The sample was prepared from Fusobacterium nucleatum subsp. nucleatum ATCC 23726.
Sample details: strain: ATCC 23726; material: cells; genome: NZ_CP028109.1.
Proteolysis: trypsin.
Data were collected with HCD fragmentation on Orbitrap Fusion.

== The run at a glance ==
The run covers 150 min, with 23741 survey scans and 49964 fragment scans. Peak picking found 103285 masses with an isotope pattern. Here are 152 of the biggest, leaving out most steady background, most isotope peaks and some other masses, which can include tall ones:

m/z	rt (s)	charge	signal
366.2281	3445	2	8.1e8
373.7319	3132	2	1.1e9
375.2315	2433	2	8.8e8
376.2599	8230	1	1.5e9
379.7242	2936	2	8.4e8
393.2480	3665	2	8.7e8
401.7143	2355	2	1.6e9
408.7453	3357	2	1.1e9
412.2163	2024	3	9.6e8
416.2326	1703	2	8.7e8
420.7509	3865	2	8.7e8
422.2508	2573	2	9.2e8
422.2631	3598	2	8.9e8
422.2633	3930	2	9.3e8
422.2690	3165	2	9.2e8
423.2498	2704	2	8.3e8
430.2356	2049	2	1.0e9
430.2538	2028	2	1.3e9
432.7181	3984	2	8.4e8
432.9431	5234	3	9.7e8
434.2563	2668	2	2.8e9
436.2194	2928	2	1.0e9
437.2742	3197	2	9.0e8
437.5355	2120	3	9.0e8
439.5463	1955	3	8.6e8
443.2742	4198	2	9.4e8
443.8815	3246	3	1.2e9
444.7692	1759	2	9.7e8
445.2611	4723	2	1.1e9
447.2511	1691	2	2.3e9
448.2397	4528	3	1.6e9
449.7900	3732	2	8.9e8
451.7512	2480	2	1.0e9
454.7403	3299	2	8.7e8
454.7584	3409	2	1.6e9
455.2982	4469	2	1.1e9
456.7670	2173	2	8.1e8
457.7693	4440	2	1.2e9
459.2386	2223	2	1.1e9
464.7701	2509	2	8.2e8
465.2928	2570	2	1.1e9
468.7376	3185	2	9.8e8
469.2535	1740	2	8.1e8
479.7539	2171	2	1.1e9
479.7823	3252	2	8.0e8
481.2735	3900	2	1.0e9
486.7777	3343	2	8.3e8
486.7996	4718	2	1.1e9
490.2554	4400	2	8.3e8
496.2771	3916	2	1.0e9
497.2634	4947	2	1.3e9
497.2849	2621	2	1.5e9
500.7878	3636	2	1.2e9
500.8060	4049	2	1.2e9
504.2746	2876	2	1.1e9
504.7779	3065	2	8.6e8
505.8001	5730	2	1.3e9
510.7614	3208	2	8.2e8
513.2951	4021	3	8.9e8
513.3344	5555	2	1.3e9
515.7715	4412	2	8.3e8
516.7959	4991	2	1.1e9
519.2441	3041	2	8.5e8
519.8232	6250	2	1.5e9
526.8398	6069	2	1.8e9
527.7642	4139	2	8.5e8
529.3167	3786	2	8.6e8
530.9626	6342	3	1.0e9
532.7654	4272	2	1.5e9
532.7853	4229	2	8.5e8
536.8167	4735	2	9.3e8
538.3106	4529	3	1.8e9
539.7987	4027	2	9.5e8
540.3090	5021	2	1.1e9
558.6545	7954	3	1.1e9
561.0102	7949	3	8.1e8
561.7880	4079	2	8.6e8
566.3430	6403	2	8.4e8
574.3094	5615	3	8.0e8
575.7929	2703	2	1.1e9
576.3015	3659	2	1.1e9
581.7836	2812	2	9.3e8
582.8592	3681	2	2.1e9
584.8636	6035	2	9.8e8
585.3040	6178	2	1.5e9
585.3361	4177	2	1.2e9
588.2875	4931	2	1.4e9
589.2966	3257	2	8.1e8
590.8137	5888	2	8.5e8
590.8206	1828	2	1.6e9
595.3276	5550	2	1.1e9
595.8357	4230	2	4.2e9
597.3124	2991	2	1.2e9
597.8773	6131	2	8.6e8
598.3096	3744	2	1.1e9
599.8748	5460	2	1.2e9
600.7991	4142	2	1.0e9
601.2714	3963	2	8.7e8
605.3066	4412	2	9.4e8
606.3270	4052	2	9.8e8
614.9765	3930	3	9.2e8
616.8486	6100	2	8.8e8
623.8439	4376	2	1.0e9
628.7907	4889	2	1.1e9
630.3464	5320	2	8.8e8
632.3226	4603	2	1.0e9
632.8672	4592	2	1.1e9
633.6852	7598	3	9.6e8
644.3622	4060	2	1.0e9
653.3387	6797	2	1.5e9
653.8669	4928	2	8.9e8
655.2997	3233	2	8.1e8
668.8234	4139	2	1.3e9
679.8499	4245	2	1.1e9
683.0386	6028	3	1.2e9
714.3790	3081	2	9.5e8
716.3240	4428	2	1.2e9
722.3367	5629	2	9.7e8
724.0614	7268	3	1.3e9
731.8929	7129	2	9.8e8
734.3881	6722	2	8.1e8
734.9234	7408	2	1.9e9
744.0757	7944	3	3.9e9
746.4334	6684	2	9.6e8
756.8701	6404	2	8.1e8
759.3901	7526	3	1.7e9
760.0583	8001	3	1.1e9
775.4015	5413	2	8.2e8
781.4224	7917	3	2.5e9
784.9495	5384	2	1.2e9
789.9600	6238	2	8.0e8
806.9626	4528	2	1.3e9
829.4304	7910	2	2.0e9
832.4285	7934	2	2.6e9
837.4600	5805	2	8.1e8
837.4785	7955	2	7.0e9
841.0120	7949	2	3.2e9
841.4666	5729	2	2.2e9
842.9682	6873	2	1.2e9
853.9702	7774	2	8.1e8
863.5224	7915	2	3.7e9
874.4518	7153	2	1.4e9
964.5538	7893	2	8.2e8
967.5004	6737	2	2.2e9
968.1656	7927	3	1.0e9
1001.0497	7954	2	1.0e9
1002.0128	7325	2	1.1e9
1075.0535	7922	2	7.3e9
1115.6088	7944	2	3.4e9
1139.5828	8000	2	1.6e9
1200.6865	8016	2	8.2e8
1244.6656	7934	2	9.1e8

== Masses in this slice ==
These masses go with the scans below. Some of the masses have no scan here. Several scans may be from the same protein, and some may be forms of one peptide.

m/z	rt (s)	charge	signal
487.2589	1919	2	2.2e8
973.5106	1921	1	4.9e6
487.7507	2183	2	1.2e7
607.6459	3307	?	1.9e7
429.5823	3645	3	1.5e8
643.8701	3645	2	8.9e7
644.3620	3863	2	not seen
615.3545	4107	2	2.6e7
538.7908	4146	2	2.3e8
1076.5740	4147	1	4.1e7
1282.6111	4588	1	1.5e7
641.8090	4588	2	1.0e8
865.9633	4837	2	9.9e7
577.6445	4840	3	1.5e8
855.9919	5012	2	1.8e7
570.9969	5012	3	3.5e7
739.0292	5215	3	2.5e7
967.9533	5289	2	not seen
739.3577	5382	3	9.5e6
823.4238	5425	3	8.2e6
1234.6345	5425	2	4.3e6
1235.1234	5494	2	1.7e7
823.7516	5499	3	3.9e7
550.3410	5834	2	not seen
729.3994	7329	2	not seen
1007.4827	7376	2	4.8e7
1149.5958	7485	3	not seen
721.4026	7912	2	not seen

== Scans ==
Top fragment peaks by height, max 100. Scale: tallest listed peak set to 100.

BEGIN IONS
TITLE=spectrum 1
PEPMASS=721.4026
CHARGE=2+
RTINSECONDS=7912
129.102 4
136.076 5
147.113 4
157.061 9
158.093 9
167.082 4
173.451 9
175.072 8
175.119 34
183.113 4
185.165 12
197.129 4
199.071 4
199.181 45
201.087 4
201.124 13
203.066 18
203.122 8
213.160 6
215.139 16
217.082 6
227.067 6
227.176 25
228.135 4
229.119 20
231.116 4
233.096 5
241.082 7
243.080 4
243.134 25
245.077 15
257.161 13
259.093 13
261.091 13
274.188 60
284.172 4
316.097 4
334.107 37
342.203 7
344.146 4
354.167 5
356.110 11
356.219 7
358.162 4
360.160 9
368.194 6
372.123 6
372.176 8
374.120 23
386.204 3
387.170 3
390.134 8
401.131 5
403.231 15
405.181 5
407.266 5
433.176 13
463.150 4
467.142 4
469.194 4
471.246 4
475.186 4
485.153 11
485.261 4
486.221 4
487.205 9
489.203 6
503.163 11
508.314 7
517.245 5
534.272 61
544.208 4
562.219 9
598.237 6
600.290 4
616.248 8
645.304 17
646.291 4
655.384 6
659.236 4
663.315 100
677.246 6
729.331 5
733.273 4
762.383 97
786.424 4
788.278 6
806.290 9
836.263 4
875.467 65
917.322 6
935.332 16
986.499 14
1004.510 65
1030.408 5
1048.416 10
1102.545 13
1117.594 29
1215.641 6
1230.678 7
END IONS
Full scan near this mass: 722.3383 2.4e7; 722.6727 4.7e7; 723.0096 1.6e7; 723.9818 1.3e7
Call: ILIGGAMMFTFLK
Certainty: 0.90
Protein: Phosphoglycerate kinase (pgk, Q8RFN7)
Peak labels: {"129.102": "y1-H2O", "147.113": "y1", "199.181": "a2", "227.176": "b2", "407.266": "y3", "508.314": "y4", "655.384": "y5", "786.424": "y6", "1102.545": "y10", "1215.641": "y11"}
Another precursor seems to contribute: SDMVEDEELLELVEMEVR (3+), giving y1 175.119, b2 203.066, y2 274.188, b3 334.107, y3 403.231, b4 433.176, y4 534.272, b5 562.219, y5 663.315, b6 677.246, y6 762.383, b7 806.290, y7 875.467, b8 935.332, y8 1004.510, b9 1048.416, y9 1117.594, y10 1230.678

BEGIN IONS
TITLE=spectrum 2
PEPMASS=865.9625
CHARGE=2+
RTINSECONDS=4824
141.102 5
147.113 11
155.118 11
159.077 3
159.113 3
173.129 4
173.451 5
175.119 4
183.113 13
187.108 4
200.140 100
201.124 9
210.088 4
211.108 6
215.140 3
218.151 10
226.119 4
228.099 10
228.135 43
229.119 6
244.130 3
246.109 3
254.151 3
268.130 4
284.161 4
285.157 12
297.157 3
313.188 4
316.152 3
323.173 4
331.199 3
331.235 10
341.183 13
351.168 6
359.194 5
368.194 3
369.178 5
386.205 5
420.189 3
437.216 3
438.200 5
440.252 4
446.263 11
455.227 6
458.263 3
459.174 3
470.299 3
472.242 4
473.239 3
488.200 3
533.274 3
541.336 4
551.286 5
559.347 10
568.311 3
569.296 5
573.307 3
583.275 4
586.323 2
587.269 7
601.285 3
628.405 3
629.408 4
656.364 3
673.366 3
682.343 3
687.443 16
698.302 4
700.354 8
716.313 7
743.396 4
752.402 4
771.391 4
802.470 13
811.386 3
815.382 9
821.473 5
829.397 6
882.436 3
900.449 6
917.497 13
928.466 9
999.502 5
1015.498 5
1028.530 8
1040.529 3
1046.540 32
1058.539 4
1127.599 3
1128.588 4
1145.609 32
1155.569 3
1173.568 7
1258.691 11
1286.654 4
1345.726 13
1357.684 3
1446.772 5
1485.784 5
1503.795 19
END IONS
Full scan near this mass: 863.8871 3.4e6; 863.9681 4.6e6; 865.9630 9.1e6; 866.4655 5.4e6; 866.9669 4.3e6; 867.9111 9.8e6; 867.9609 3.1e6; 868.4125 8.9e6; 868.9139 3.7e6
Call: NIGTSLVEDDKLDLAK
Certainty: 0.99
Protein: Phosphoglycerate kinase (pgk, Q8RFN7)
Peak labels: {"147.113": "y1", "159.077": "GT internal", "200.140": "a2", "201.124": "y2-NH3", "211.108": "b2-NH3", "218.151": "y2", "228.099": "GTS-H2O internal", "228.135": "b2", "229.119": "VE internal", "244.130": "DK internal", "246.109": "GTS internal", "268.130": "b3-NH3", "285.157": "b3", "331.235": "y3", "359.194": "IGTS internal", "368.194": "b4-H2O", "369.178": "b4-NH3", "386.205": "b4", "446.263": "y4", "455.227": "b5-H2O", "459.174": "VEDD internal", "470.299": "KLDL internal", "472.242": "DDKL internal", "473.239": "b5", "488.200": "EDDK internal", "541.336": "y5-H2O", "559.347": "y5", "568.311": "b6-H2O", "569.296": "b6-NH3", "573.307": "y10(2+)", "586.323": "b6", "673.366": "y12(2+)", "687.443": "y6", "743.396": "y14-H2O(2+)", "752.402": "y14(2+)", "802.470": "y7", "917.497": "y8", "1028.530": "y9-H2O", "1046.540": "y9", "1127.599": "y10-H2O", "1128.588": "y10-NH3", "1145.609": "y10", "1258.691": "y11", "1345.726": "y12", "1446.772": "y13", "1485.784": "y14-H2O", "1503.795": "y14"}

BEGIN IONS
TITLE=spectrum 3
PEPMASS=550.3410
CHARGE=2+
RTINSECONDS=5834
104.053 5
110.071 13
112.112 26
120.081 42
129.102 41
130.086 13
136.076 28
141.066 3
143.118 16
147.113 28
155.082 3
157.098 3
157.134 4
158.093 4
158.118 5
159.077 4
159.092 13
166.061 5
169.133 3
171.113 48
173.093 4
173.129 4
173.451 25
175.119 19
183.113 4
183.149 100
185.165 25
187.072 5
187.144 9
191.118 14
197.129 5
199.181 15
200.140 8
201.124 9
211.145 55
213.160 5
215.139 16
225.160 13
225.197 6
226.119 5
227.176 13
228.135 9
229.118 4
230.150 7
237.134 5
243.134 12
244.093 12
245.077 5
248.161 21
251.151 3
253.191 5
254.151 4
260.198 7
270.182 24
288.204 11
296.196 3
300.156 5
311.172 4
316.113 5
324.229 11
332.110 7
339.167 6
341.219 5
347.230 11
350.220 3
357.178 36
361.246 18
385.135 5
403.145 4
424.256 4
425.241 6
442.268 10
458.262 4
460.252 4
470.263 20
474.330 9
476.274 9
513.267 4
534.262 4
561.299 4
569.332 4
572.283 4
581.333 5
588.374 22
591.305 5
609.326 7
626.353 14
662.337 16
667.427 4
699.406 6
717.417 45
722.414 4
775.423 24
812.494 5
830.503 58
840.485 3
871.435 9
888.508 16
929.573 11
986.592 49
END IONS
Call: IGVIENLLTK
Certainty: 0.99
Protein: Phosphoglycerate kinase (pgk, Q8RFN7)
Peak labels: {"129.102": "y1-H2O", "130.086": "y1-NH3", "143.118": "a2", "147.113": "y1", "171.113": "b2", "230.150": "y2-H2O", "248.161": "y2", "270.182": "b3", "339.167": "IEN-H2O internal", "341.219": "NLL internal", "357.178": "IEN internal", "361.246": "y3", "442.268": "NLLT internal", "470.263": "IENL internal", "474.330": "y4", "588.374": "y5", "609.326": "b6-NH3", "626.353": "b6", "699.406": "y6-H2O", "717.417": "y6", "722.414": "b7-NH3", "812.494": "y7-H2O", "830.503": "y7", "929.573": "y8", "986.592": "y9"}

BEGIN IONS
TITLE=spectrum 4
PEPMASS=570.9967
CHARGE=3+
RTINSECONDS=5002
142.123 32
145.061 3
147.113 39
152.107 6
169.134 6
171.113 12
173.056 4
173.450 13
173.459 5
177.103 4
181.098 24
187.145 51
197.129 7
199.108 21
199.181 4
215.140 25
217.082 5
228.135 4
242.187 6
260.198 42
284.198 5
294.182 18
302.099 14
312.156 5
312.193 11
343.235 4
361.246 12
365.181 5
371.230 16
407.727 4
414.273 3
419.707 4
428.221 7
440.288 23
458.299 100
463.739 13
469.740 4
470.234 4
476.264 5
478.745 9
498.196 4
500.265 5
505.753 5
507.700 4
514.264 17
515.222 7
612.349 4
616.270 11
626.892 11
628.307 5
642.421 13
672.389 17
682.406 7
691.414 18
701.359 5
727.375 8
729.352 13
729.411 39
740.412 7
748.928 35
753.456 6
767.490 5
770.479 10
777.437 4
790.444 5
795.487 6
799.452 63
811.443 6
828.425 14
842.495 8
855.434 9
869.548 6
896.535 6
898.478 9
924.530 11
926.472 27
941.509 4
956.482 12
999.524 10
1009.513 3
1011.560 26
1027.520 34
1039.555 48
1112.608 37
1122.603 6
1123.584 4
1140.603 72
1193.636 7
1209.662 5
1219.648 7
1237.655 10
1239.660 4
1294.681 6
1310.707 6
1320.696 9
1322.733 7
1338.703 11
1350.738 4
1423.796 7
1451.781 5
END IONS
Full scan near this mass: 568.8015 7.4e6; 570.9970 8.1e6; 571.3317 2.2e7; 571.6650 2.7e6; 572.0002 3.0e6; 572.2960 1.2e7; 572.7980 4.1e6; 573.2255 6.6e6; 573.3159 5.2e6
Call: ITDENRIVQALPTIK
Certainty: 0.99
Protein: Phosphoglycerate kinase (pgk, Q8RFN7)
Peak labels: {"147.113": "y1", "171.113": "PT-CO internal", "181.098": "PT-H2O internal", "187.145": "a2", "197.129": "b2-H2O", "199.108": "PT internal", "215.140": "b2", "217.082": "TD internal", "228.135": "VQ internal", "242.187": "y2-H2O", "260.198": "y2", "294.182": "LPT-H2O internal", "312.156": "b3-H2O", "312.193": "LPT internal", "343.235": "y3-H2O", "361.246": "y3", "365.181": "b6(2+)", "440.288": "y4-H2O", "458.299": "y4", "515.222": "DENR internal", "626.892": "y11(2+)", "642.421": "y6", "682.406": "y12-H2O(2+)", "691.414": "y12(2+)", "701.359": "a6", "729.352": "b6", "740.412": "y13-NH3(2+)", "748.928": "y13(2+)", "753.456": "y7-NH3", "770.479": "y7", "790.444": "y14-H2O(2+)", "799.452": "y14(2+)", "869.548": "y8", "941.509": "b8", "1112.608": "a10", "1122.603": "b10-H2O", "1123.584": "b10-NH3", "1140.603": "b10", "1350.738": "b12", "1423.796": "a13", "1451.781": "b13"}

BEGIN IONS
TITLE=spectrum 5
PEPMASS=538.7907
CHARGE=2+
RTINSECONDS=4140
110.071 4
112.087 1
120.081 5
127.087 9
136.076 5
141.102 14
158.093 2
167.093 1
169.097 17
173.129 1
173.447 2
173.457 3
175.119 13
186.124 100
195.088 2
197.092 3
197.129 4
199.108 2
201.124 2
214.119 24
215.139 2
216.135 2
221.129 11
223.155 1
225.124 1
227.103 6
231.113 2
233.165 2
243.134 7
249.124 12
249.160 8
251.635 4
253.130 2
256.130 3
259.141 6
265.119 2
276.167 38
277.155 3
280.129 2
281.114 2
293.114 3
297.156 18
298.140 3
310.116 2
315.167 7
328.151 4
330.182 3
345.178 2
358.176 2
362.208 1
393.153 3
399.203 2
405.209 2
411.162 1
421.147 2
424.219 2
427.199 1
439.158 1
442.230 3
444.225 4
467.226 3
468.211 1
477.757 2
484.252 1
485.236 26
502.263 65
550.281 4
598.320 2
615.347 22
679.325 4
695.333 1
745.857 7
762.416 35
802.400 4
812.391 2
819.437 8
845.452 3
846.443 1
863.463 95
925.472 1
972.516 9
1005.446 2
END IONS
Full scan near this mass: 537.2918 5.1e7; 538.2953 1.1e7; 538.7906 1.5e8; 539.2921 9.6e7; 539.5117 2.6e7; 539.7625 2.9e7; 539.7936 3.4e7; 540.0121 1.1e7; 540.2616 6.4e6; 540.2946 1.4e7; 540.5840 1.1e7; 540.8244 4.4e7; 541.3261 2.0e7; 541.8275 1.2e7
Call: NVTFIPETR
Certainty: 0.99
Protein: Phosphoglycerate kinase (pgk, Q8RFN7)
Peak labels: {"112.087": "imm. R-NH3", "120.081": "imm. F", "158.093": "y1-NH3", "173.129": "VT-CO internal", "175.119": "y1", "186.124": "a2", "197.092": "b2-NH3", "199.108": "PE-CO internal", "201.124": "VT internal", "214.119": "b2", "221.129": "TF-CO internal", "227.103": "PE internal", "231.113": "TF-H2O internal", "249.124": "TF internal", "251.635": "y4(2+)", "259.141": "y2-NH3", "276.167": "y2", "297.156": "b3-H2O", "298.140": "b3-NH3", "315.167": "b3", "328.151": "PET internal", "362.208": "TFI internal", "405.209": "y3", "444.225": "b4-H2O", "484.252": "y4-H2O", "485.236": "y4-NH3", "502.263": "y4", "598.320": "y5-NH3", "615.347": "y5", "762.416": "y6", "845.452": "y7-H2O", "846.443": "y7-NH3", "863.463": "y7"}

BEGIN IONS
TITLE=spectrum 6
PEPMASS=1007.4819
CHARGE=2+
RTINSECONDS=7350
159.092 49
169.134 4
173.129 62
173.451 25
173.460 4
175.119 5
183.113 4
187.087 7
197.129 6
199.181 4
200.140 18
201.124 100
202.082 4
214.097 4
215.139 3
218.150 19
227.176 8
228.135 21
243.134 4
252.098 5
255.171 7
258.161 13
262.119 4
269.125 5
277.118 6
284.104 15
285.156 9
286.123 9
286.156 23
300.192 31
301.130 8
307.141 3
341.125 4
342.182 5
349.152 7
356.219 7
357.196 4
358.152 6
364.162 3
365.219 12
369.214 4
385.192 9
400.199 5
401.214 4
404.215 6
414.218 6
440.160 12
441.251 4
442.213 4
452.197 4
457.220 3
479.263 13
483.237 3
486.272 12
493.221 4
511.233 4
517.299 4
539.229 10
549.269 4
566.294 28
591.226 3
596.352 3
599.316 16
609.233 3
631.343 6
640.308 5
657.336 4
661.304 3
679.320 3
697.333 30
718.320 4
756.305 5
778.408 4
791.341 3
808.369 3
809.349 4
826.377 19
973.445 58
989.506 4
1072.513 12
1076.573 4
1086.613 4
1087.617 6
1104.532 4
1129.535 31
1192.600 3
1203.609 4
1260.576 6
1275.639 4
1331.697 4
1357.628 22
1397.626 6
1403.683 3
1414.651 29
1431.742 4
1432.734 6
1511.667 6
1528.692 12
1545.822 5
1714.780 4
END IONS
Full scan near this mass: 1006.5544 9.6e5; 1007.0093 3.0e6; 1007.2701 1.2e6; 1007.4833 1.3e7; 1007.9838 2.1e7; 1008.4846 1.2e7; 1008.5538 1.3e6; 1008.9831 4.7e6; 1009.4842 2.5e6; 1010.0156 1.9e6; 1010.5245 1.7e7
Call: TVVWNGPMGVFEMSNFAK
Certainty: 0.99
Protein: Phosphoglycerate kinase (pgk, Q8RFN7)
Peak labels: {"159.092": "imm. W", "173.129": "a2", "183.113": "b2-H2O", "200.140": "y2-H2O", "201.124": "b2", "202.082": "SN internal", "218.150": "y2", "258.161": "VW-CO internal", "262.119": "NF internal", "269.125": "NGP internal", "277.118": "FE internal", "286.123": "GPM internal", "286.156": "VW internal", "300.192": "b3", "301.130": "WN internal", "349.152": "SNF internal", "358.152": "WNG internal", "365.219": "y3", "385.192": "PMGV internal", "400.199": "VWN internal", "457.220": "VWNG internal", "479.263": "y4", "486.272": "b4", "549.269": "y5-NH3", "566.294": "y5", "640.308": "b6-NH3", "657.336": "b6", "661.304": "PMGVFE internal", "679.320": "y12(2+)", "697.333": "y6", "808.369": "y7-H2O", "809.349": "y7-NH3", "826.377": "y7", "973.445": "y8", "1072.513": "y9", "1129.535": "y10", "1260.576": "y11", "1357.628": "y12", "1397.626": "y13-NH3", "1414.651": "y13", "1511.667": "y14-NH3", "1528.692": "y14", "1714.780": "y15"}

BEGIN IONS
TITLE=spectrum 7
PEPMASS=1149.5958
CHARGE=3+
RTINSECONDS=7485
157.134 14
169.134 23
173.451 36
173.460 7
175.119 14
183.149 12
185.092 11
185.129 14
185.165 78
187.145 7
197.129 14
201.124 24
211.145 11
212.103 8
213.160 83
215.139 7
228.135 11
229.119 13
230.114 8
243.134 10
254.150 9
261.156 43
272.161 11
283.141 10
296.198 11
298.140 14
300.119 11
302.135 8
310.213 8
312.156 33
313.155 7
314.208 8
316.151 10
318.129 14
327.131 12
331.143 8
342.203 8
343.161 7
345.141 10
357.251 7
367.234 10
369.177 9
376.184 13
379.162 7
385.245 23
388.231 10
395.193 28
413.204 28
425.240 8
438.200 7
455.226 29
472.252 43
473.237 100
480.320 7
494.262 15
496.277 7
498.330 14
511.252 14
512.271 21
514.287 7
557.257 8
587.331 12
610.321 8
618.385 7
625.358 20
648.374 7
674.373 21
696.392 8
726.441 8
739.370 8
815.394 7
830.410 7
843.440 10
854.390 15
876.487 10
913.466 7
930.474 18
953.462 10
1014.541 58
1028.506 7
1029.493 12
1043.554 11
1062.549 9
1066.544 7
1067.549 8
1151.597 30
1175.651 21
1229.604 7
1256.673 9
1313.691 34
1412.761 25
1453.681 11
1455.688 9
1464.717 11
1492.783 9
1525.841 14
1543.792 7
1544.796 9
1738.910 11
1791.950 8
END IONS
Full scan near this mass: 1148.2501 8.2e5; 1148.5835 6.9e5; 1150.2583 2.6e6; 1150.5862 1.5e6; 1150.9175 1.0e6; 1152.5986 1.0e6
Call: none found

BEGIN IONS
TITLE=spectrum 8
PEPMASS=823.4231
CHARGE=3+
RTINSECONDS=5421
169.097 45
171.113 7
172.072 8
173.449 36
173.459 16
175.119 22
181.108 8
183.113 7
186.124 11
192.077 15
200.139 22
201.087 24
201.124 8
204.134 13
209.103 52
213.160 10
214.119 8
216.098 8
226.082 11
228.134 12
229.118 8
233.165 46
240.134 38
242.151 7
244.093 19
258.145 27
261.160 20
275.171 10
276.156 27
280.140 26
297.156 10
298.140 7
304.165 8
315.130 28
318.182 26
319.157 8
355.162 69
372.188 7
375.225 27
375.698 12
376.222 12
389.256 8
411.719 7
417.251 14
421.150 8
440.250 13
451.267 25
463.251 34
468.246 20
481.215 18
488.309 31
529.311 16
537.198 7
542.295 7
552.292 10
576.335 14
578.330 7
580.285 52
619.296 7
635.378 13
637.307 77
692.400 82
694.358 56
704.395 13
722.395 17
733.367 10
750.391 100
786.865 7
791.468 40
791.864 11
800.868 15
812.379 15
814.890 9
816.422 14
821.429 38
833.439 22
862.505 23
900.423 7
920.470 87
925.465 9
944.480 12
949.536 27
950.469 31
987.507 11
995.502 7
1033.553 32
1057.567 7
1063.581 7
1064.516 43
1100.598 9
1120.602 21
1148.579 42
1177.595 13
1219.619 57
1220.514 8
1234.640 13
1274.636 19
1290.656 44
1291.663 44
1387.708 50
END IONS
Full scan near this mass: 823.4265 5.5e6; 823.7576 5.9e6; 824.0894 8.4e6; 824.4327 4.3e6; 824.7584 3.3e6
Call: AHASNVGIAENIGNGNSAVGFLVEK
Certainty: 0.99
Protein: Phosphoglycerate kinase (pgk, Q8RFN7)
Peak labels: {"171.113": "GI internal", "172.072": "GN internal", "181.108": "a2", "186.124": "NV-CO internal", "200.139": "NI-CO internal", "201.087": "AE internal", "201.124": "VE-CO internal", "209.103": "b2", "213.160": "LV internal", "214.119": "NV internal", "216.098": "EN-CO internal", "226.082": "EN-H2O internal", "228.134": "NI internal", "229.118": "VE internal", "233.165": "FL-CO internal", "242.151": "GIA internal", "244.093": "EN internal", "258.145": "y2-H2O", "261.160": "FL internal", "276.156": "y2", "280.140": "b3", "304.165": "VGF internal", "315.130": "AEN internal", "318.182": "GFL internal", "319.157": "b7(2+)", "372.188": "ASNV internal", "375.225": "y3", "375.698": "b8(2+)", "417.251": "VGFL internal", "481.215": "b5", "488.309": "y4", "552.292": "y11-NH3(2+)", "580.285": "b6", "619.296": "b7-H2O", "635.378": "y5", "637.307": "b7", "692.400": "y6", "722.395": "a8", "733.367": "b8-NH3", "750.391": "b8", "791.468": "y7", "821.429": "b9", "862.505": "y8", "949.536": "y9", "950.469": "b10", "1063.581": "y10", "1064.516": "b11", "1120.602": "y11", "1177.595": "b12", "1234.640": "precursor(2+)", "1274.636": "y13-NH3", "1291.663": "y13"}

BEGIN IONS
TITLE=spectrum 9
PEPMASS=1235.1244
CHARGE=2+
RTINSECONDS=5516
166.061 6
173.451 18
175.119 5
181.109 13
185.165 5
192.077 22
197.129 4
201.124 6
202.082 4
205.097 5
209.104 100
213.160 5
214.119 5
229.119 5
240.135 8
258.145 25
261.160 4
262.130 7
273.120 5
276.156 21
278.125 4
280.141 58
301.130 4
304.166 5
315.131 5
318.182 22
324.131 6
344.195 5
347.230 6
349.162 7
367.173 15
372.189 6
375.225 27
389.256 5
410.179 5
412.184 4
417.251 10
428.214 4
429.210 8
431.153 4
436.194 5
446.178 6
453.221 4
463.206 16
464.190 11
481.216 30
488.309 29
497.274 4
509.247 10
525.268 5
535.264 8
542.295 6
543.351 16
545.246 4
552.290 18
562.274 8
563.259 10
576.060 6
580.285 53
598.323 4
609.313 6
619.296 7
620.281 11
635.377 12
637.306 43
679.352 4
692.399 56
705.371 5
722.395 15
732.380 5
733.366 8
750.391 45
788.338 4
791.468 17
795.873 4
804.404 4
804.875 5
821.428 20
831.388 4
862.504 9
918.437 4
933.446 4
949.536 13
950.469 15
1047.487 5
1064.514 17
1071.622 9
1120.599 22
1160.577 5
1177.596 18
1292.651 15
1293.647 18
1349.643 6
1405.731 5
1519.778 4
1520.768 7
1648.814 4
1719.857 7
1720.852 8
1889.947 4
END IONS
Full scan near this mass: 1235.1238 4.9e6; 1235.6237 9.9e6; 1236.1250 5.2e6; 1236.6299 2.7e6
Compared with scan 8, the neutral mass is about 0.99 Da heavier. Recurring here: that scan's y3, y4, y5, y6, y7, y8, y9 and y11. Shifted by that mass: that scan's y13 to 1292.651.
Call: AHASNVGIAENIGN[Deamidated]GNSAVGFLVEK
Certainty: 0.98
Protein: Phosphoglycerate kinase (pgk, Q8RFN7)
Peak labels: {"181.109": "a2", "185.165": "LV-CO internal", "201.124": "VE-CO internal", "202.082": "SN internal", "205.097": "GF internal", "209.104": "b2", "213.160": "LV internal", "214.119": "NV internal", "229.119": "VE internal", "258.145": "y2-H2O", "261.160": "FL internal", "262.130": "b3-H2O", "273.120": "ASN internal", "276.156": "y2", "280.141": "b3", "304.166": "VGF internal", "315.131": "AEN internal", "318.182": "GFL internal", "349.162": "b4-H2O", "367.173": "b4", "372.189": "ASNV internal", "375.225": "y3", "410.179": "HASN internal", "417.251": "VGFL internal", "428.214": "IAEN internal", "453.221": "a5", "463.206": "b5-H2O", "464.190": "b5-NH3", "481.216": "b5", "488.309": "y4", "552.290": "a6", "562.274": "b6-H2O", "563.259": "b6-NH3", "580.285": "b6", "609.313": "y12-H2O(2+)", "619.296": "b7-H2O", "620.281": "b7-NH3", "635.377": "y5", "637.306": "b7", "692.399": "y6", "722.395": "a8", "732.380": "b8-H2O", "733.366": "b8-NH3", "750.391": "b8", "791.468": "y7", "804.404": "b9-NH3", "821.428": "b9", "831.388": "b18-NH3(2+)", "862.504": "y8", "933.446": "b10-NH3", "949.536": "y9", "950.469": "b10", "1047.487": "b11-NH3", "1064.514": "b11", "1120.599": "y11", "1160.577": "b12-NH3", "1177.596": "b12", "1292.651": "y13", "1293.647": "y13 isotope", "1349.643": "b14", "1405.731": "y14", "1519.778": "y15", "1648.814": "y16", "1719.857": "y17", "1720.852": "y17 isotope", "1889.947": "y19"}

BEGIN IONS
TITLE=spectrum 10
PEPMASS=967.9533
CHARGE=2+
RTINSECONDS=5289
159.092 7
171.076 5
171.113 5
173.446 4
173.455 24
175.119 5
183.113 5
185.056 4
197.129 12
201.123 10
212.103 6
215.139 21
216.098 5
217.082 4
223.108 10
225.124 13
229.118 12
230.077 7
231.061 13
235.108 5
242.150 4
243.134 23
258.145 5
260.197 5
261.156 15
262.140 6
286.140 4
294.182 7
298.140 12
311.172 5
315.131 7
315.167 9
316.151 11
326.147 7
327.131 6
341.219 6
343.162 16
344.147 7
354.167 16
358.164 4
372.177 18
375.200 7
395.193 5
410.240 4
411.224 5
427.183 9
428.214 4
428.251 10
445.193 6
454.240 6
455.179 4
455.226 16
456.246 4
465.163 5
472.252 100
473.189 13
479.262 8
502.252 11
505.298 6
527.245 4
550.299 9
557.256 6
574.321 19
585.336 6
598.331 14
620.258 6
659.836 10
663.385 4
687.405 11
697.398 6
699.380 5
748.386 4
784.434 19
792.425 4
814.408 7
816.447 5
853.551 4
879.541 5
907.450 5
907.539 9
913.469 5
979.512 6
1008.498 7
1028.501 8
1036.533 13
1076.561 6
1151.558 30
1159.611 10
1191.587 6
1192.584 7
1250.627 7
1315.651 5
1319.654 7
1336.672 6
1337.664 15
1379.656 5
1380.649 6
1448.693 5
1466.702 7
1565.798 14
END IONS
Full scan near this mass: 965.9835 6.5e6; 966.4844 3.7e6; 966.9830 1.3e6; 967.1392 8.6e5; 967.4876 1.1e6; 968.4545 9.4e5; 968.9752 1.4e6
Call: N[Deamidated]DIEFSTVDVDNIPNNK
Certainty: 0.98
Protein: Phosphoglycerate kinase (pgk, Q8RFN7)
Peak labels: {"231.061": "b2", "261.156": "y2", "316.151": "a3", "326.147": "PNN internal", "343.162": "DNI internal", "344.147": "b3", "358.164": "DIE internal", "375.200": "y3", "445.193": "a4", "454.240": "y4-H2O", "455.179": "b4-H2O", "455.226": "y4-NH3", "472.252": "y4", "473.189": "b4", "585.336": "y5", "620.258": "b5", "699.380": "y6", "814.408": "y7", "913.469": "y8", "1028.501": "y9", "1315.651": "y12"}

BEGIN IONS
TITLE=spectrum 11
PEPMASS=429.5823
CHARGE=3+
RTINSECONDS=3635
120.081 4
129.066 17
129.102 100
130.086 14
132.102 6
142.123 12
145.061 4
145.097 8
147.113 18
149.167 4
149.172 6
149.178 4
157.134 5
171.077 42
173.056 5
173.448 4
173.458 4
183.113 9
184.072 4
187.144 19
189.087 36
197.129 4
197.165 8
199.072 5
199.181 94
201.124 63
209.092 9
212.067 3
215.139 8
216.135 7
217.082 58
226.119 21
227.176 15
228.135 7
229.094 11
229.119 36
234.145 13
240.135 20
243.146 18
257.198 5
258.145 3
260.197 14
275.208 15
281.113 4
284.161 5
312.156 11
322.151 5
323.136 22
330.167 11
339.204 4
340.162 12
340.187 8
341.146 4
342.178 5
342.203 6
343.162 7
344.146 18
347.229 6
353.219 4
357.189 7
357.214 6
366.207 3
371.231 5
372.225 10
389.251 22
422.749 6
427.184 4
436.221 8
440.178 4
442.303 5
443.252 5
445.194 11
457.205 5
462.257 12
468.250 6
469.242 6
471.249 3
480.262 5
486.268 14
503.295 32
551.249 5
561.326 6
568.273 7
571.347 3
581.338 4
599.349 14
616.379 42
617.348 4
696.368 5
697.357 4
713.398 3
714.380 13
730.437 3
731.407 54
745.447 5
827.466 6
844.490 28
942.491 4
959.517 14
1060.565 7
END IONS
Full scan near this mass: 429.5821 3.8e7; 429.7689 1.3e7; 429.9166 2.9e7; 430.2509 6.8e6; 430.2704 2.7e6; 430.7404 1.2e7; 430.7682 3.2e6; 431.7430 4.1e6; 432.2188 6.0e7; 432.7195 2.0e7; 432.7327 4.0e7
Call: IITDLDLNNKK
Certainty: 0.50
Other contenders: LITDLDLNNKK (0.50)
The I/L forms fit the peaks equally well.
Protein: Phosphoglycerate kinase (pgk, Q8RFN7)
Peak labels (top candidate): {"129.102": "y1-H2O", "130.086": "y1-NH3", "147.113": "y1", "199.181": "a2", "227.176": "b2", "257.198": "y2-H2O", "275.208": "y2", "312.156": "ITD-H2O internal", "330.167": "ITD internal", "342.178": "LNN internal", "342.203": "LDL internal", "343.162": "DLN internal", "344.146": "DLD internal", "357.189": "NNK internal", "366.207": "y6(2+)", "372.225": "y3-NH3", "389.251": "y3", "422.749": "y7(2+)", "443.252": "b4", "445.194": "TDLD internal", "457.205": "DLNN internal", "480.262": "y8(2+)", "486.268": "y4-NH3", "503.295": "y4", "599.349": "y5-NH3", "616.379": "y5", "713.398": "y6-H2O", "714.380": "y6-NH3", "731.407": "y6", "827.466": "y7-NH3", "844.490": "y7", "942.491": "y8-NH3", "959.517": "y8", "1060.565": "y9"}

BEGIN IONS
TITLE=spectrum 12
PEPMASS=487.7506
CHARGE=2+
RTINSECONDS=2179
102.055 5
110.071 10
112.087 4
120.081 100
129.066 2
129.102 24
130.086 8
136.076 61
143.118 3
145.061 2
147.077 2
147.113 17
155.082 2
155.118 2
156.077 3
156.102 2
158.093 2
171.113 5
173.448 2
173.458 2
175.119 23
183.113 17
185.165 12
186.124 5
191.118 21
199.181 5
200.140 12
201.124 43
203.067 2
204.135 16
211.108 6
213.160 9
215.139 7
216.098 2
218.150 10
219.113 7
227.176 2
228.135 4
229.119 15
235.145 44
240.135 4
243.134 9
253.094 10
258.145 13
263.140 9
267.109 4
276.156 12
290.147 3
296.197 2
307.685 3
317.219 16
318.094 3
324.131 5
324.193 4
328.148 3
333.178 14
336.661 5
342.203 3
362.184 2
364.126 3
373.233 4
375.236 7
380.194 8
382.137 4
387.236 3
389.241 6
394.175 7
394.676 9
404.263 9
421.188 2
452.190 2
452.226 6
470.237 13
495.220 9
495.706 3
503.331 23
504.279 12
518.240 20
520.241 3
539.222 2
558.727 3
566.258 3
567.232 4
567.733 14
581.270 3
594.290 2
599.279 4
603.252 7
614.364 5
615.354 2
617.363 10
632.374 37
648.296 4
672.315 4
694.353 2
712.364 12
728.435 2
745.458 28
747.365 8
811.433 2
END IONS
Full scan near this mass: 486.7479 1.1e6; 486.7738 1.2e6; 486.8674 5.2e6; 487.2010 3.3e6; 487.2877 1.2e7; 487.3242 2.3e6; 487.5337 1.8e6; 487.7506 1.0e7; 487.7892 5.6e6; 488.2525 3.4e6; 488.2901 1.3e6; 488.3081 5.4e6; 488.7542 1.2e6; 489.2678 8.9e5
Call: YVLEHN[Deamidated]AK
Certainty: 0.99
Protein: Phosphoglycerate kinase (pgk, Q8RFN7)
Peak labels: {"102.055": "imm. E", "110.071": "imm. H", "129.102": "y1-H2O", "130.086": "y1-NH3", "136.076": "imm. Y", "147.113": "y1", "200.140": "y2-H2O", "201.124": "y2-NH3", "218.150": "y2", "235.145": "a2", "263.140": "b2", "324.131": "HN[Deamidated]A internal", "324.193": "VLE-H2O internal", "333.178": "y3", "342.203": "VLE internal", "362.184": "LEH-H2O internal", "364.126": "EHN[Deamidated]-H2O internal", "380.194": "LEH internal", "382.137": "EHN[Deamidated] internal", "452.226": "y4-H2O", "470.237": "y4", "495.220": "LEHN[Deamidated] internal", "581.270": "y5-H2O", "599.279": "y5", "694.353": "y6-H2O", "712.364": "y6", "811.433": "y7"}

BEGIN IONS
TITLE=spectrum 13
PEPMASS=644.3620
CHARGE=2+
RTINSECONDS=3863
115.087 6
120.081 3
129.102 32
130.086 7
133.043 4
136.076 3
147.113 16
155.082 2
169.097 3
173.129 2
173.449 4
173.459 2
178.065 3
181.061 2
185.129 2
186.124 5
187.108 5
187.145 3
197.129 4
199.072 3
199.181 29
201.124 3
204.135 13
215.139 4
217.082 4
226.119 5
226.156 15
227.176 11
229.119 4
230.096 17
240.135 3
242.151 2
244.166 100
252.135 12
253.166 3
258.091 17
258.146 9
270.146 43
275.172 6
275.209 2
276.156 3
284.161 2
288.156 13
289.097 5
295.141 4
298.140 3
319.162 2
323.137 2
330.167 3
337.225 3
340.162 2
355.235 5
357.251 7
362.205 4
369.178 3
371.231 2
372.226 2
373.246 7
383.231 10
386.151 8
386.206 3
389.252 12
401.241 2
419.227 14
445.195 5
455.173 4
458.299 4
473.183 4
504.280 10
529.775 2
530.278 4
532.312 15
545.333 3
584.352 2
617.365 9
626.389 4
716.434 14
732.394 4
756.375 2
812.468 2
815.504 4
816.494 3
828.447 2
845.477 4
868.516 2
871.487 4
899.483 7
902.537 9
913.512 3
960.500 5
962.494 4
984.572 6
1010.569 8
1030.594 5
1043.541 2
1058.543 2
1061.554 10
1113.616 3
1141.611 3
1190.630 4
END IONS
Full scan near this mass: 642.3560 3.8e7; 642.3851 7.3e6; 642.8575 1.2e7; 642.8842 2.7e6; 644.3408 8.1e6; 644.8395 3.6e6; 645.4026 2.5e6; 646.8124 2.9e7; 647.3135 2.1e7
Call: IITDLDLN[Deamidated]NKK
Certainty: 0.70
Other contenders: LITDLDLN[Deamidated]NKK (0.25)
The I/L forms fit the peaks equally well.
Protein: Phosphoglycerate kinase (pgk, Q8RFN7)
Peak labels (top candidate): {"129.102": "y1-H2O", "130.086": "y1-NH3", "147.113": "y1", "199.181": "a2", "227.176": "b2", "275.209": "y2", "372.226": "y3-NH3", "389.252": "y3", "504.280": "y4", "617.365": "y5", "732.394": "y6", "828.447": "y7-NH3", "845.477": "y7", "899.483": "b8", "960.500": "y8", "1043.541": "y9-H2O", "1061.554": "y9", "1113.616": "a10", "1141.611": "b10"}

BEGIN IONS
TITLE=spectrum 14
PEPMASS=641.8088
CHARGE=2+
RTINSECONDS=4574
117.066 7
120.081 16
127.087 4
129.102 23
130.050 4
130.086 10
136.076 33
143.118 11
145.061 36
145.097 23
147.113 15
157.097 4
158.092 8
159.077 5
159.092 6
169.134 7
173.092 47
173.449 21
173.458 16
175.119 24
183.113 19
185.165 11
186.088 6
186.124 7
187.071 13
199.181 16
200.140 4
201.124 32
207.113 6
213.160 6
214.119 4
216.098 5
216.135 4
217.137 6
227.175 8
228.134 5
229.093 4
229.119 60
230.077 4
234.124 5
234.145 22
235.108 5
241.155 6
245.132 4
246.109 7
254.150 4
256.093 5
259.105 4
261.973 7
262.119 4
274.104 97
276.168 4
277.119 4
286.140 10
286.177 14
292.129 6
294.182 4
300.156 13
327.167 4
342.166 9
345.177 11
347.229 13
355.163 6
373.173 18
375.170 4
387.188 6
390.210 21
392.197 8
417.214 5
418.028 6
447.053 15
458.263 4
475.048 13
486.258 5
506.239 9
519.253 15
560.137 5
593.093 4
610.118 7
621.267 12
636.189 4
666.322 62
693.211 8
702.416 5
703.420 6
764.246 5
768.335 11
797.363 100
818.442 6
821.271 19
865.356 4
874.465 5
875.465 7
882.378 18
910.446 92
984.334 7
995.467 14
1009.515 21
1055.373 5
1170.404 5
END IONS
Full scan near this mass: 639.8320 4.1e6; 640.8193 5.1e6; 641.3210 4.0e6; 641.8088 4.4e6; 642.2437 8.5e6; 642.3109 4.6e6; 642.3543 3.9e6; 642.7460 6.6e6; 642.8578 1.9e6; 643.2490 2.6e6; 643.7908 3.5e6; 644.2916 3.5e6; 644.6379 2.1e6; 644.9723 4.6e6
Call: SGEVLMFENTR
Certainty: 0.99
Protein: Phosphoglycerate kinase (pgk, Q8RFN7)
Peak labels: {"117.066": "a2", "120.081": "imm. F", "145.061": "b2", "158.092": "y1-NH3", "175.119": "y1", "246.109": "a3", "256.093": "b3-H2O", "274.104": "b3", "276.168": "y2", "286.140": "GEV internal", "345.177": "a4", "355.163": "b4-H2O", "373.173": "b4", "390.210": "y3", "458.263": "a5", "486.258": "b5", "519.253": "y4", "666.322": "y5", "797.363": "y6", "910.446": "y7", "1009.515": "y8"}
Another precursor seems to contribute: TAIINFDNNMK (2+), giving y1 147.113, b2 173.092, b3 286.177, y3 392.197, y4 506.239, y5 621.267, y6 768.335, y7 882.378, y8 995.467

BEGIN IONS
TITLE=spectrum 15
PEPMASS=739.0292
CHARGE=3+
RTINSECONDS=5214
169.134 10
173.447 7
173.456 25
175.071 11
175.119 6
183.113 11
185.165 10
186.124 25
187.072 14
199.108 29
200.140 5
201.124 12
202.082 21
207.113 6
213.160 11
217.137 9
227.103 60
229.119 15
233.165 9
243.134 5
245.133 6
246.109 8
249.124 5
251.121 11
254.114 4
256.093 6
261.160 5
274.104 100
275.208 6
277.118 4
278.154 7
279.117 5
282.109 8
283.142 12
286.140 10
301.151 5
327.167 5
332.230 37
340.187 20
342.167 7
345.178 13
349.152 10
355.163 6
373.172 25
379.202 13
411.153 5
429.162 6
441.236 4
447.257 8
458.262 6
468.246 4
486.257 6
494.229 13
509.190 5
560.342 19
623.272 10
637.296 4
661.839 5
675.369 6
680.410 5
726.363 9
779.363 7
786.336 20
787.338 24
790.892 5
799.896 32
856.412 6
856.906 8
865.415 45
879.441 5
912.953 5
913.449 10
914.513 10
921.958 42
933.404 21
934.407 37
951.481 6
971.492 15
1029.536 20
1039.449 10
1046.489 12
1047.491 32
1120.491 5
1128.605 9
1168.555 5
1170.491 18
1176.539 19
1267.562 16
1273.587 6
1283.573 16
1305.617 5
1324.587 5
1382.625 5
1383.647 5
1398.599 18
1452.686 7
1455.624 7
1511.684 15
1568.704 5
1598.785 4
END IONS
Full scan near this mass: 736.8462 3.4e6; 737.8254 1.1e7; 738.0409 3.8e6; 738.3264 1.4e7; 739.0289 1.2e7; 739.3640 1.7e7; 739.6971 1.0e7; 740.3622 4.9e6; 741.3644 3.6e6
Against scan 14, this peptide measures about 932.46 Da heavier. The peaks in common include that scan's b3, b4 and b5. Shifted by that mass: scan 14's y5 to 1598.785 (y13 here).
Call: SGEVLMFENTRFEDLDGKK
Certainty: 0.99
Protein: Phosphoglycerate kinase (pgk, Q8RFN7)
Peak labels: {"246.109": "a3", "256.093": "b3-H2O", "274.104": "b3", "275.208": "y2", "286.140": "GEV internal", "301.151": "DGK internal", "332.230": "y3", "345.178": "a4", "355.163": "b4-H2O", "373.172": "b4", "447.257": "y4", "458.262": "a5", "468.246": "b5-H2O", "486.257": "b5", "560.342": "y5", "661.839": "y11(2+)", "675.369": "y6", "726.363": "y12(2+)", "790.892": "y13-H2O(2+)", "799.896": "y13(2+)", "856.412": "y14-H2O(2+)", "856.906": "y14-NH3(2+)", "865.415": "y14(2+)", "912.953": "y15-H2O(2+)", "913.449": "y15-NH3(2+)", "921.958": "y15(2+)", "951.481": "y8", "971.492": "y16(2+)", "1598.785": "y13"}

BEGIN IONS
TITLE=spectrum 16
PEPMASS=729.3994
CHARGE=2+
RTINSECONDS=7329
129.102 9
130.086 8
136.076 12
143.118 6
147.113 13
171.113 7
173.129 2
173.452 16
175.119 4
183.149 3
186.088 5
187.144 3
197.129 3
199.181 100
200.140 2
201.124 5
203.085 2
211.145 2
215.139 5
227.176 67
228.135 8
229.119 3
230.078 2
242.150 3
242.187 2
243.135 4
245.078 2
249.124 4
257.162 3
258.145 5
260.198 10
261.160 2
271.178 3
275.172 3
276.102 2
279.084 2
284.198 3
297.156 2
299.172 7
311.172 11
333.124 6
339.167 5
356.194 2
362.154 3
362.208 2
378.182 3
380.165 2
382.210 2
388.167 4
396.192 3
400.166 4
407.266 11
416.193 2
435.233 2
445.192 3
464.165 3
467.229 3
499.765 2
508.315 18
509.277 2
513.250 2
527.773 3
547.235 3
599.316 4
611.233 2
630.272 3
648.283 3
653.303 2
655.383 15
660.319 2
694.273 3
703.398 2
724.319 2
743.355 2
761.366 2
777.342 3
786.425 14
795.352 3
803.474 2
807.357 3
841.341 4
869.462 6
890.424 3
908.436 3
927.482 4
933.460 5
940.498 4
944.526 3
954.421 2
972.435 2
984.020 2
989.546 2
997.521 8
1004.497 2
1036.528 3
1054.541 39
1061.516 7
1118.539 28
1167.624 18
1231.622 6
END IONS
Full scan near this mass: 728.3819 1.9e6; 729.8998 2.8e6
Compared with scan 1, this peptide measures about 15.99 Da heavier. The peaks in common include scan 1's b2, y1, y3, y4, y5 and y6. Shifted by that mass: scan 1's y10 to 1118.539, y11 to 1231.622.
Call: ILIGGAM[Oxidation]MFTFLK
Certainty: 0.98
Protein: Phosphoglycerate kinase (pgk, Q8RFN7)
Peak labels: {"129.102": "y1-H2O", "130.086": "y1-NH3", "143.118": "IG-CO internal", "147.113": "y1", "171.113": "IG internal", "186.088": "GGA internal", "199.181": "a2", "227.176": "b2", "228.135": "IGG internal", "242.187": "y2-H2O", "249.124": "FT internal", "260.198": "y2", "261.160": "FL internal", "276.102": "GAM[Oxidation] internal", "279.084": "M[Oxidation]M internal", "284.198": "LIG internal", "299.172": "IGGA internal", "333.124": "GGAM[Oxidation] internal", "362.154": "MFT-H2O internal", "362.208": "TFL internal", "378.182": "FTF-H2O internal", "380.165": "MFT internal", "396.192": "FTF internal", "407.266": "y3", "435.233": "y7-CH4SO(2+)", "467.229": "y7(2+)", "508.315": "y4", "509.277": "FTFL internal", "655.383": "y5", "786.425": "y6", "869.462": "y7-CH4SO", "933.460": "y7", "940.498": "y8-CH4SO", "997.521": "y9-CH4SO", "1004.497": "y8", "1054.541": "y10-CH4SO", "1061.516": "y9", "1118.539": "y10", "1167.624": "y11-CH4SO", "1231.622": "y11"}

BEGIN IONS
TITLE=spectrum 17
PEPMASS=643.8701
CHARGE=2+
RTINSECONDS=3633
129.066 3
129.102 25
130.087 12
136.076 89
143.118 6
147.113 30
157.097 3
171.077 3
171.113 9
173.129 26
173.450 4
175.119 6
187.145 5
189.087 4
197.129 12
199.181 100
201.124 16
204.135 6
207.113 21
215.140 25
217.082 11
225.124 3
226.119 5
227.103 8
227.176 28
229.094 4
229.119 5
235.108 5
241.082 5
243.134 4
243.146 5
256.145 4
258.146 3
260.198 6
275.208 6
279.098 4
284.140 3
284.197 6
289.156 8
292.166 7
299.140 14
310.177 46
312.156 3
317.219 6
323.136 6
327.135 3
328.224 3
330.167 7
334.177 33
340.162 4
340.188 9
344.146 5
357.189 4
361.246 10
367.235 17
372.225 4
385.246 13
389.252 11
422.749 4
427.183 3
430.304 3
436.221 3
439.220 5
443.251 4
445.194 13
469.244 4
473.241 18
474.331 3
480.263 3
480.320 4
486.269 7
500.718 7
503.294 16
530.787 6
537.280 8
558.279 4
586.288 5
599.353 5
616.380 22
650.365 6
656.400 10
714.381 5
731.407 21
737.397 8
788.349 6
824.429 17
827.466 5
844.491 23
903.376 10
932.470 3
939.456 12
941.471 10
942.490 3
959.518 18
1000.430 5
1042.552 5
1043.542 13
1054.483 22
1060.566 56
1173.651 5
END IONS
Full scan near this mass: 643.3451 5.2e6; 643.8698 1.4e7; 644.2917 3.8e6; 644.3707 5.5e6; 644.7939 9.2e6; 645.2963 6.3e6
Call: IITDLDLNNKK
Certainty: 0.50
Other contenders: LITDLDLNNKK (0.50)
The I/L forms fit the peaks equally well.
Protein: Phosphoglycerate kinase (pgk, Q8RFN7)
Peak labels (top candidate): {"129.102": "y1-H2O", "130.087": "y1-NH3", "147.113": "y1", "199.181": "a2", "227.176": "b2", "275.208": "y2", "312.156": "ITD-H2O internal", "328.224": "b3", "330.167": "ITD internal", "344.146": "DLD internal", "357.189": "NNK internal", "372.225": "y3-NH3", "389.252": "y3", "422.749": "y7(2+)", "443.251": "b4", "445.194": "TDLD internal", "480.263": "y8(2+)", "486.269": "y4-NH3", "503.294": "y4", "530.787": "y9(2+)", "599.353": "y5-NH3", "616.380": "y5", "714.381": "y6-NH3", "731.407": "y6", "827.466": "y7-NH3", "844.491": "y7", "942.490": "y8-NH3", "959.518": "y8", "1042.552": "y9-H2O", "1043.542": "y9-NH3", "1060.566": "y9", "1173.651": "y10"}
Another precursor seems to contribute: AYDDSSLAQYR (2+), giving y1 175.119, b2 235.108, y4 537.280, y5 650.365, y6 737.397, y7 824.429, y8 939.456, y9 1054.483

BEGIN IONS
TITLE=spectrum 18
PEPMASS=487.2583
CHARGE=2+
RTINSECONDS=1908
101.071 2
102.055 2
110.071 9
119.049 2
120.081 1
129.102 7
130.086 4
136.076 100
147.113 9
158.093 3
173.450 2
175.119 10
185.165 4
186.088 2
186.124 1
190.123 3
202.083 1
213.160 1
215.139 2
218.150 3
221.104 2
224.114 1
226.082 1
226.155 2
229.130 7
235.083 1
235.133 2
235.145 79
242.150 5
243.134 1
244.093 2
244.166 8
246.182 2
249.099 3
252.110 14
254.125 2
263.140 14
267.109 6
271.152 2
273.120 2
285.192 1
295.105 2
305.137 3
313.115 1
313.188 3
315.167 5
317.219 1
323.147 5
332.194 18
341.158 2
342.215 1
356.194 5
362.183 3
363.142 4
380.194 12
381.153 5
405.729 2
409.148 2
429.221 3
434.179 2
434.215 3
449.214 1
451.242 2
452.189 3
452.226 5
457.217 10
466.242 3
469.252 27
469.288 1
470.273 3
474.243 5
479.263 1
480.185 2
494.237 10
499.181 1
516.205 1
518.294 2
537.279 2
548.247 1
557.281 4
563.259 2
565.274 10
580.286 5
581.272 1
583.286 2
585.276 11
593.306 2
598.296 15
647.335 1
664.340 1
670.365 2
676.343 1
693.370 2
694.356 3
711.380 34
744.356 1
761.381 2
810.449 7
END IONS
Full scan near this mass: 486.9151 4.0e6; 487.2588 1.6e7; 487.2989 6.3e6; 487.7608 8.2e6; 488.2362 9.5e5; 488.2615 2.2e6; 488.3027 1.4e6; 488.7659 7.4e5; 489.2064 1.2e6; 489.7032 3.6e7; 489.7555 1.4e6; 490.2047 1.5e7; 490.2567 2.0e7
Against scan 12, this peptide measures about 0.98 Da lighter. Recurring here: that scan's b2, y1 and y2. Moved by the same mass: scan 12's y3 to 332.194, y4 to 469.252, y5 to 598.296, y6 to 711.380, y7 to 810.449.
Call: YVLEHNAK
Certainty: 0.99
Protein: Phosphoglycerate kinase (pgk, Q8RFN7)
Peak labels: {"102.055": "imm. E", "110.071": "imm. H", "129.102": "y1-H2O", "130.086": "y1-NH3", "136.076": "imm. Y", "147.113": "y1", "158.093": "NA-CO internal", "185.165": "VL-CO internal", "186.088": "NA internal", "213.160": "VL internal", "215.139": "LE-CO internal", "218.150": "y2", "224.114": "HN-CO internal", "235.133": "y4(2+)", "235.145": "a2", "243.134": "LE internal", "249.099": "EH-H2O internal", "252.110": "HN internal", "263.140": "b2", "267.109": "EH internal", "315.167": "y3-NH3", "323.147": "HNA internal", "332.194": "y3", "356.194": "y6(2+)", "362.183": "LEH-H2O internal", "363.142": "EHN-H2O internal", "380.194": "LEH internal", "381.153": "EHN internal", "405.729": "y7(2+)", "451.242": "y4-H2O", "452.189": "EHNA internal", "452.226": "y4-NH3", "469.252": "y4", "479.263": "VLEH internal", "494.237": "LEHN internal", "580.286": "y5-H2O", "581.272": "y5-NH3", "598.296": "y5", "693.370": "y6-H2O", "694.356": "y6-NH3", "711.380": "y6", "810.449": "y7"}
Another precursor seems to contribute: NRGEQINESNAVK (3+), giving y2 246.182, b2 271.152, y3 317.219, b4 457.217, y5 518.294, b5 585.276, y6 647.335, y7 761.381

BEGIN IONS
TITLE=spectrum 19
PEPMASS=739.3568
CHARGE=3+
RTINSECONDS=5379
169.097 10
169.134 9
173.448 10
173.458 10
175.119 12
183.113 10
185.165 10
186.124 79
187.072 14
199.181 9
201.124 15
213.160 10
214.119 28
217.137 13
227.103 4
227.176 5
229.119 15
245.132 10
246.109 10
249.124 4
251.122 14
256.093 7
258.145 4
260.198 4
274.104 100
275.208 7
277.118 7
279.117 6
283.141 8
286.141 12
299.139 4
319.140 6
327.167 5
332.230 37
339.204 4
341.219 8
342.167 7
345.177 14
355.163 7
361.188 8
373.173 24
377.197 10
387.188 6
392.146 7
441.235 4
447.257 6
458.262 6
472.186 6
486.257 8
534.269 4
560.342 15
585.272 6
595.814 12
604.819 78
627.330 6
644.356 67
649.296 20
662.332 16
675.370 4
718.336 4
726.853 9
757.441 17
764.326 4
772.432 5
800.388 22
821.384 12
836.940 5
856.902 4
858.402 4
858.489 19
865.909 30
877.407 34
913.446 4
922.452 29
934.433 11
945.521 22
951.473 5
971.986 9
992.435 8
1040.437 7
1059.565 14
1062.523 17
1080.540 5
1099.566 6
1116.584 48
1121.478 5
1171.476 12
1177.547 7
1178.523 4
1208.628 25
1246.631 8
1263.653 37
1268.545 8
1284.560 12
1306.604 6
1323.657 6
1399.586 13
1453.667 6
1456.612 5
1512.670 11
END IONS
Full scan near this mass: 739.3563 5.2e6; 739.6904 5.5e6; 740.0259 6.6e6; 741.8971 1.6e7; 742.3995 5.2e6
Relative to scan 15, this peptide measures about 0.98 Da heavier. The peaks in common include scan 15's b4, b5, y2, y3, y4, y5, y6 and y8. Moved by the same mass, divided by the ion's charge: that scan's y11(2+) to 662.332, y12(2+) to 726.853, y13(2+) to 800.388, y14(2+) to 865.909, y15(2+) to 922.452.
Call: SGEVLMFEN[Deamidated]TRFEDLDGKK
Certainty: 0.99
Protein: Phosphoglycerate kinase (pgk, Q8RFN7)
Peak labels: {"246.109": "a3", "256.093": "b3-H2O", "274.104": "b3", "275.208": "y2", "286.141": "GEV internal", "332.230": "y3", "345.177": "a4", "355.163": "b4-H2O", "373.173": "b4", "392.146": "FEN[Deamidated] internal", "447.257": "y4", "458.262": "a5", "486.257": "b5", "534.269": "TRFE internal", "560.342": "y5", "595.814": "y10-H2O(2+)", "604.819": "y10(2+)", "662.332": "y11(2+)", "675.370": "y6", "718.336": "y12-NH3(2+)", "726.853": "y12(2+)", "800.388": "y13(2+)", "856.902": "y14-H2O(2+)", "865.909": "y14(2+)", "913.446": "y15-H2O(2+)", "922.452": "y15(2+)", "951.473": "y8", "971.986": "y16(2+)", "1208.628": "y10", "1323.657": "y11"}

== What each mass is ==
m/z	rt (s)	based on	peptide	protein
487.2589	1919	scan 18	YVLEHNAK	pgk
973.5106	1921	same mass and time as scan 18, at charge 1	YVLEHNAK	pgk
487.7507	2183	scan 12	YVLEHN[Deamidated]AK	pgk
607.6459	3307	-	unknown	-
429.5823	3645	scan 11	IITDLDLNNKK (I or L uncertain)	pgk
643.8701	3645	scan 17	IITDLDLNNKK (I or L uncertain)	pgk
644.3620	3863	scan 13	IITDLDLN[Deamidated]NKK (I or L uncertain)	pgk
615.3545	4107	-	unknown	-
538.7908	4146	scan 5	NVTFIPETR	pgk
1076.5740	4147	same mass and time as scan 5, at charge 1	NVTFIPETR	pgk
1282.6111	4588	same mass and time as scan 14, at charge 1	SGEVLMFENTR	pgk
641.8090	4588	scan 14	SGEVLMFENTR	pgk
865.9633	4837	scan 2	NIGTSLVEDDKLDLAK	pgk
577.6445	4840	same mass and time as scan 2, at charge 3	NIGTSLVEDDKLDLAK	pgk
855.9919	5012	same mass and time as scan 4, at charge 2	ITDENRIVQALPTIK	pgk
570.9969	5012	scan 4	ITDENRIVQALPTIK	pgk
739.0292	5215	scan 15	SGEVLMFENTRFEDLDGKK	pgk
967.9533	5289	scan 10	N[Deamidated]DIEFSTVDVDNIPNNK	pgk
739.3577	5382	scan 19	SGEVLMFEN[Deamidated]TRFEDLDGKK	pgk
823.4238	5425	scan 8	AHASNVGIAENIGNGNSAVGFLVEK	pgk
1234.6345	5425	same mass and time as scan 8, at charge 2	AHASNVGIAENIGNGNSAVGFLVEK	pgk
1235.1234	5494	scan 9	AHASNVGIAENIGN[Deamidated]GNSAVGFLVEK	pgk
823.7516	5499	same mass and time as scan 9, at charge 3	AHASNVGIAENIGN[Deamidated]GNSAVGFLVEK	pgk
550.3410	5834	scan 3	IGVIENLLTK	pgk
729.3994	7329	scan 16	ILIGGAM[Oxidation]MFTFLK	pgk
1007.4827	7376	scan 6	TVVWNGPMGVFEMSNFAK	pgk
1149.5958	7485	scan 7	unknown	-
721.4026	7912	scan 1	ILIGGAMMFTFLK	pgk

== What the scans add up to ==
- Scans 1, 2, 3, 4, 5, 6, 8, 9, 10, 11, 12, 13, 14, 15, 16, 17, 18 and 19: 12 peptides of Phosphoglycerate kinase (pgk, Q8RFN7). These scans cover residues 4-14, 30-52, 87-95, 108-126, 156-180, 209-218, 222-234, 239-254, 278-294 and 316-333 of its 398 residues.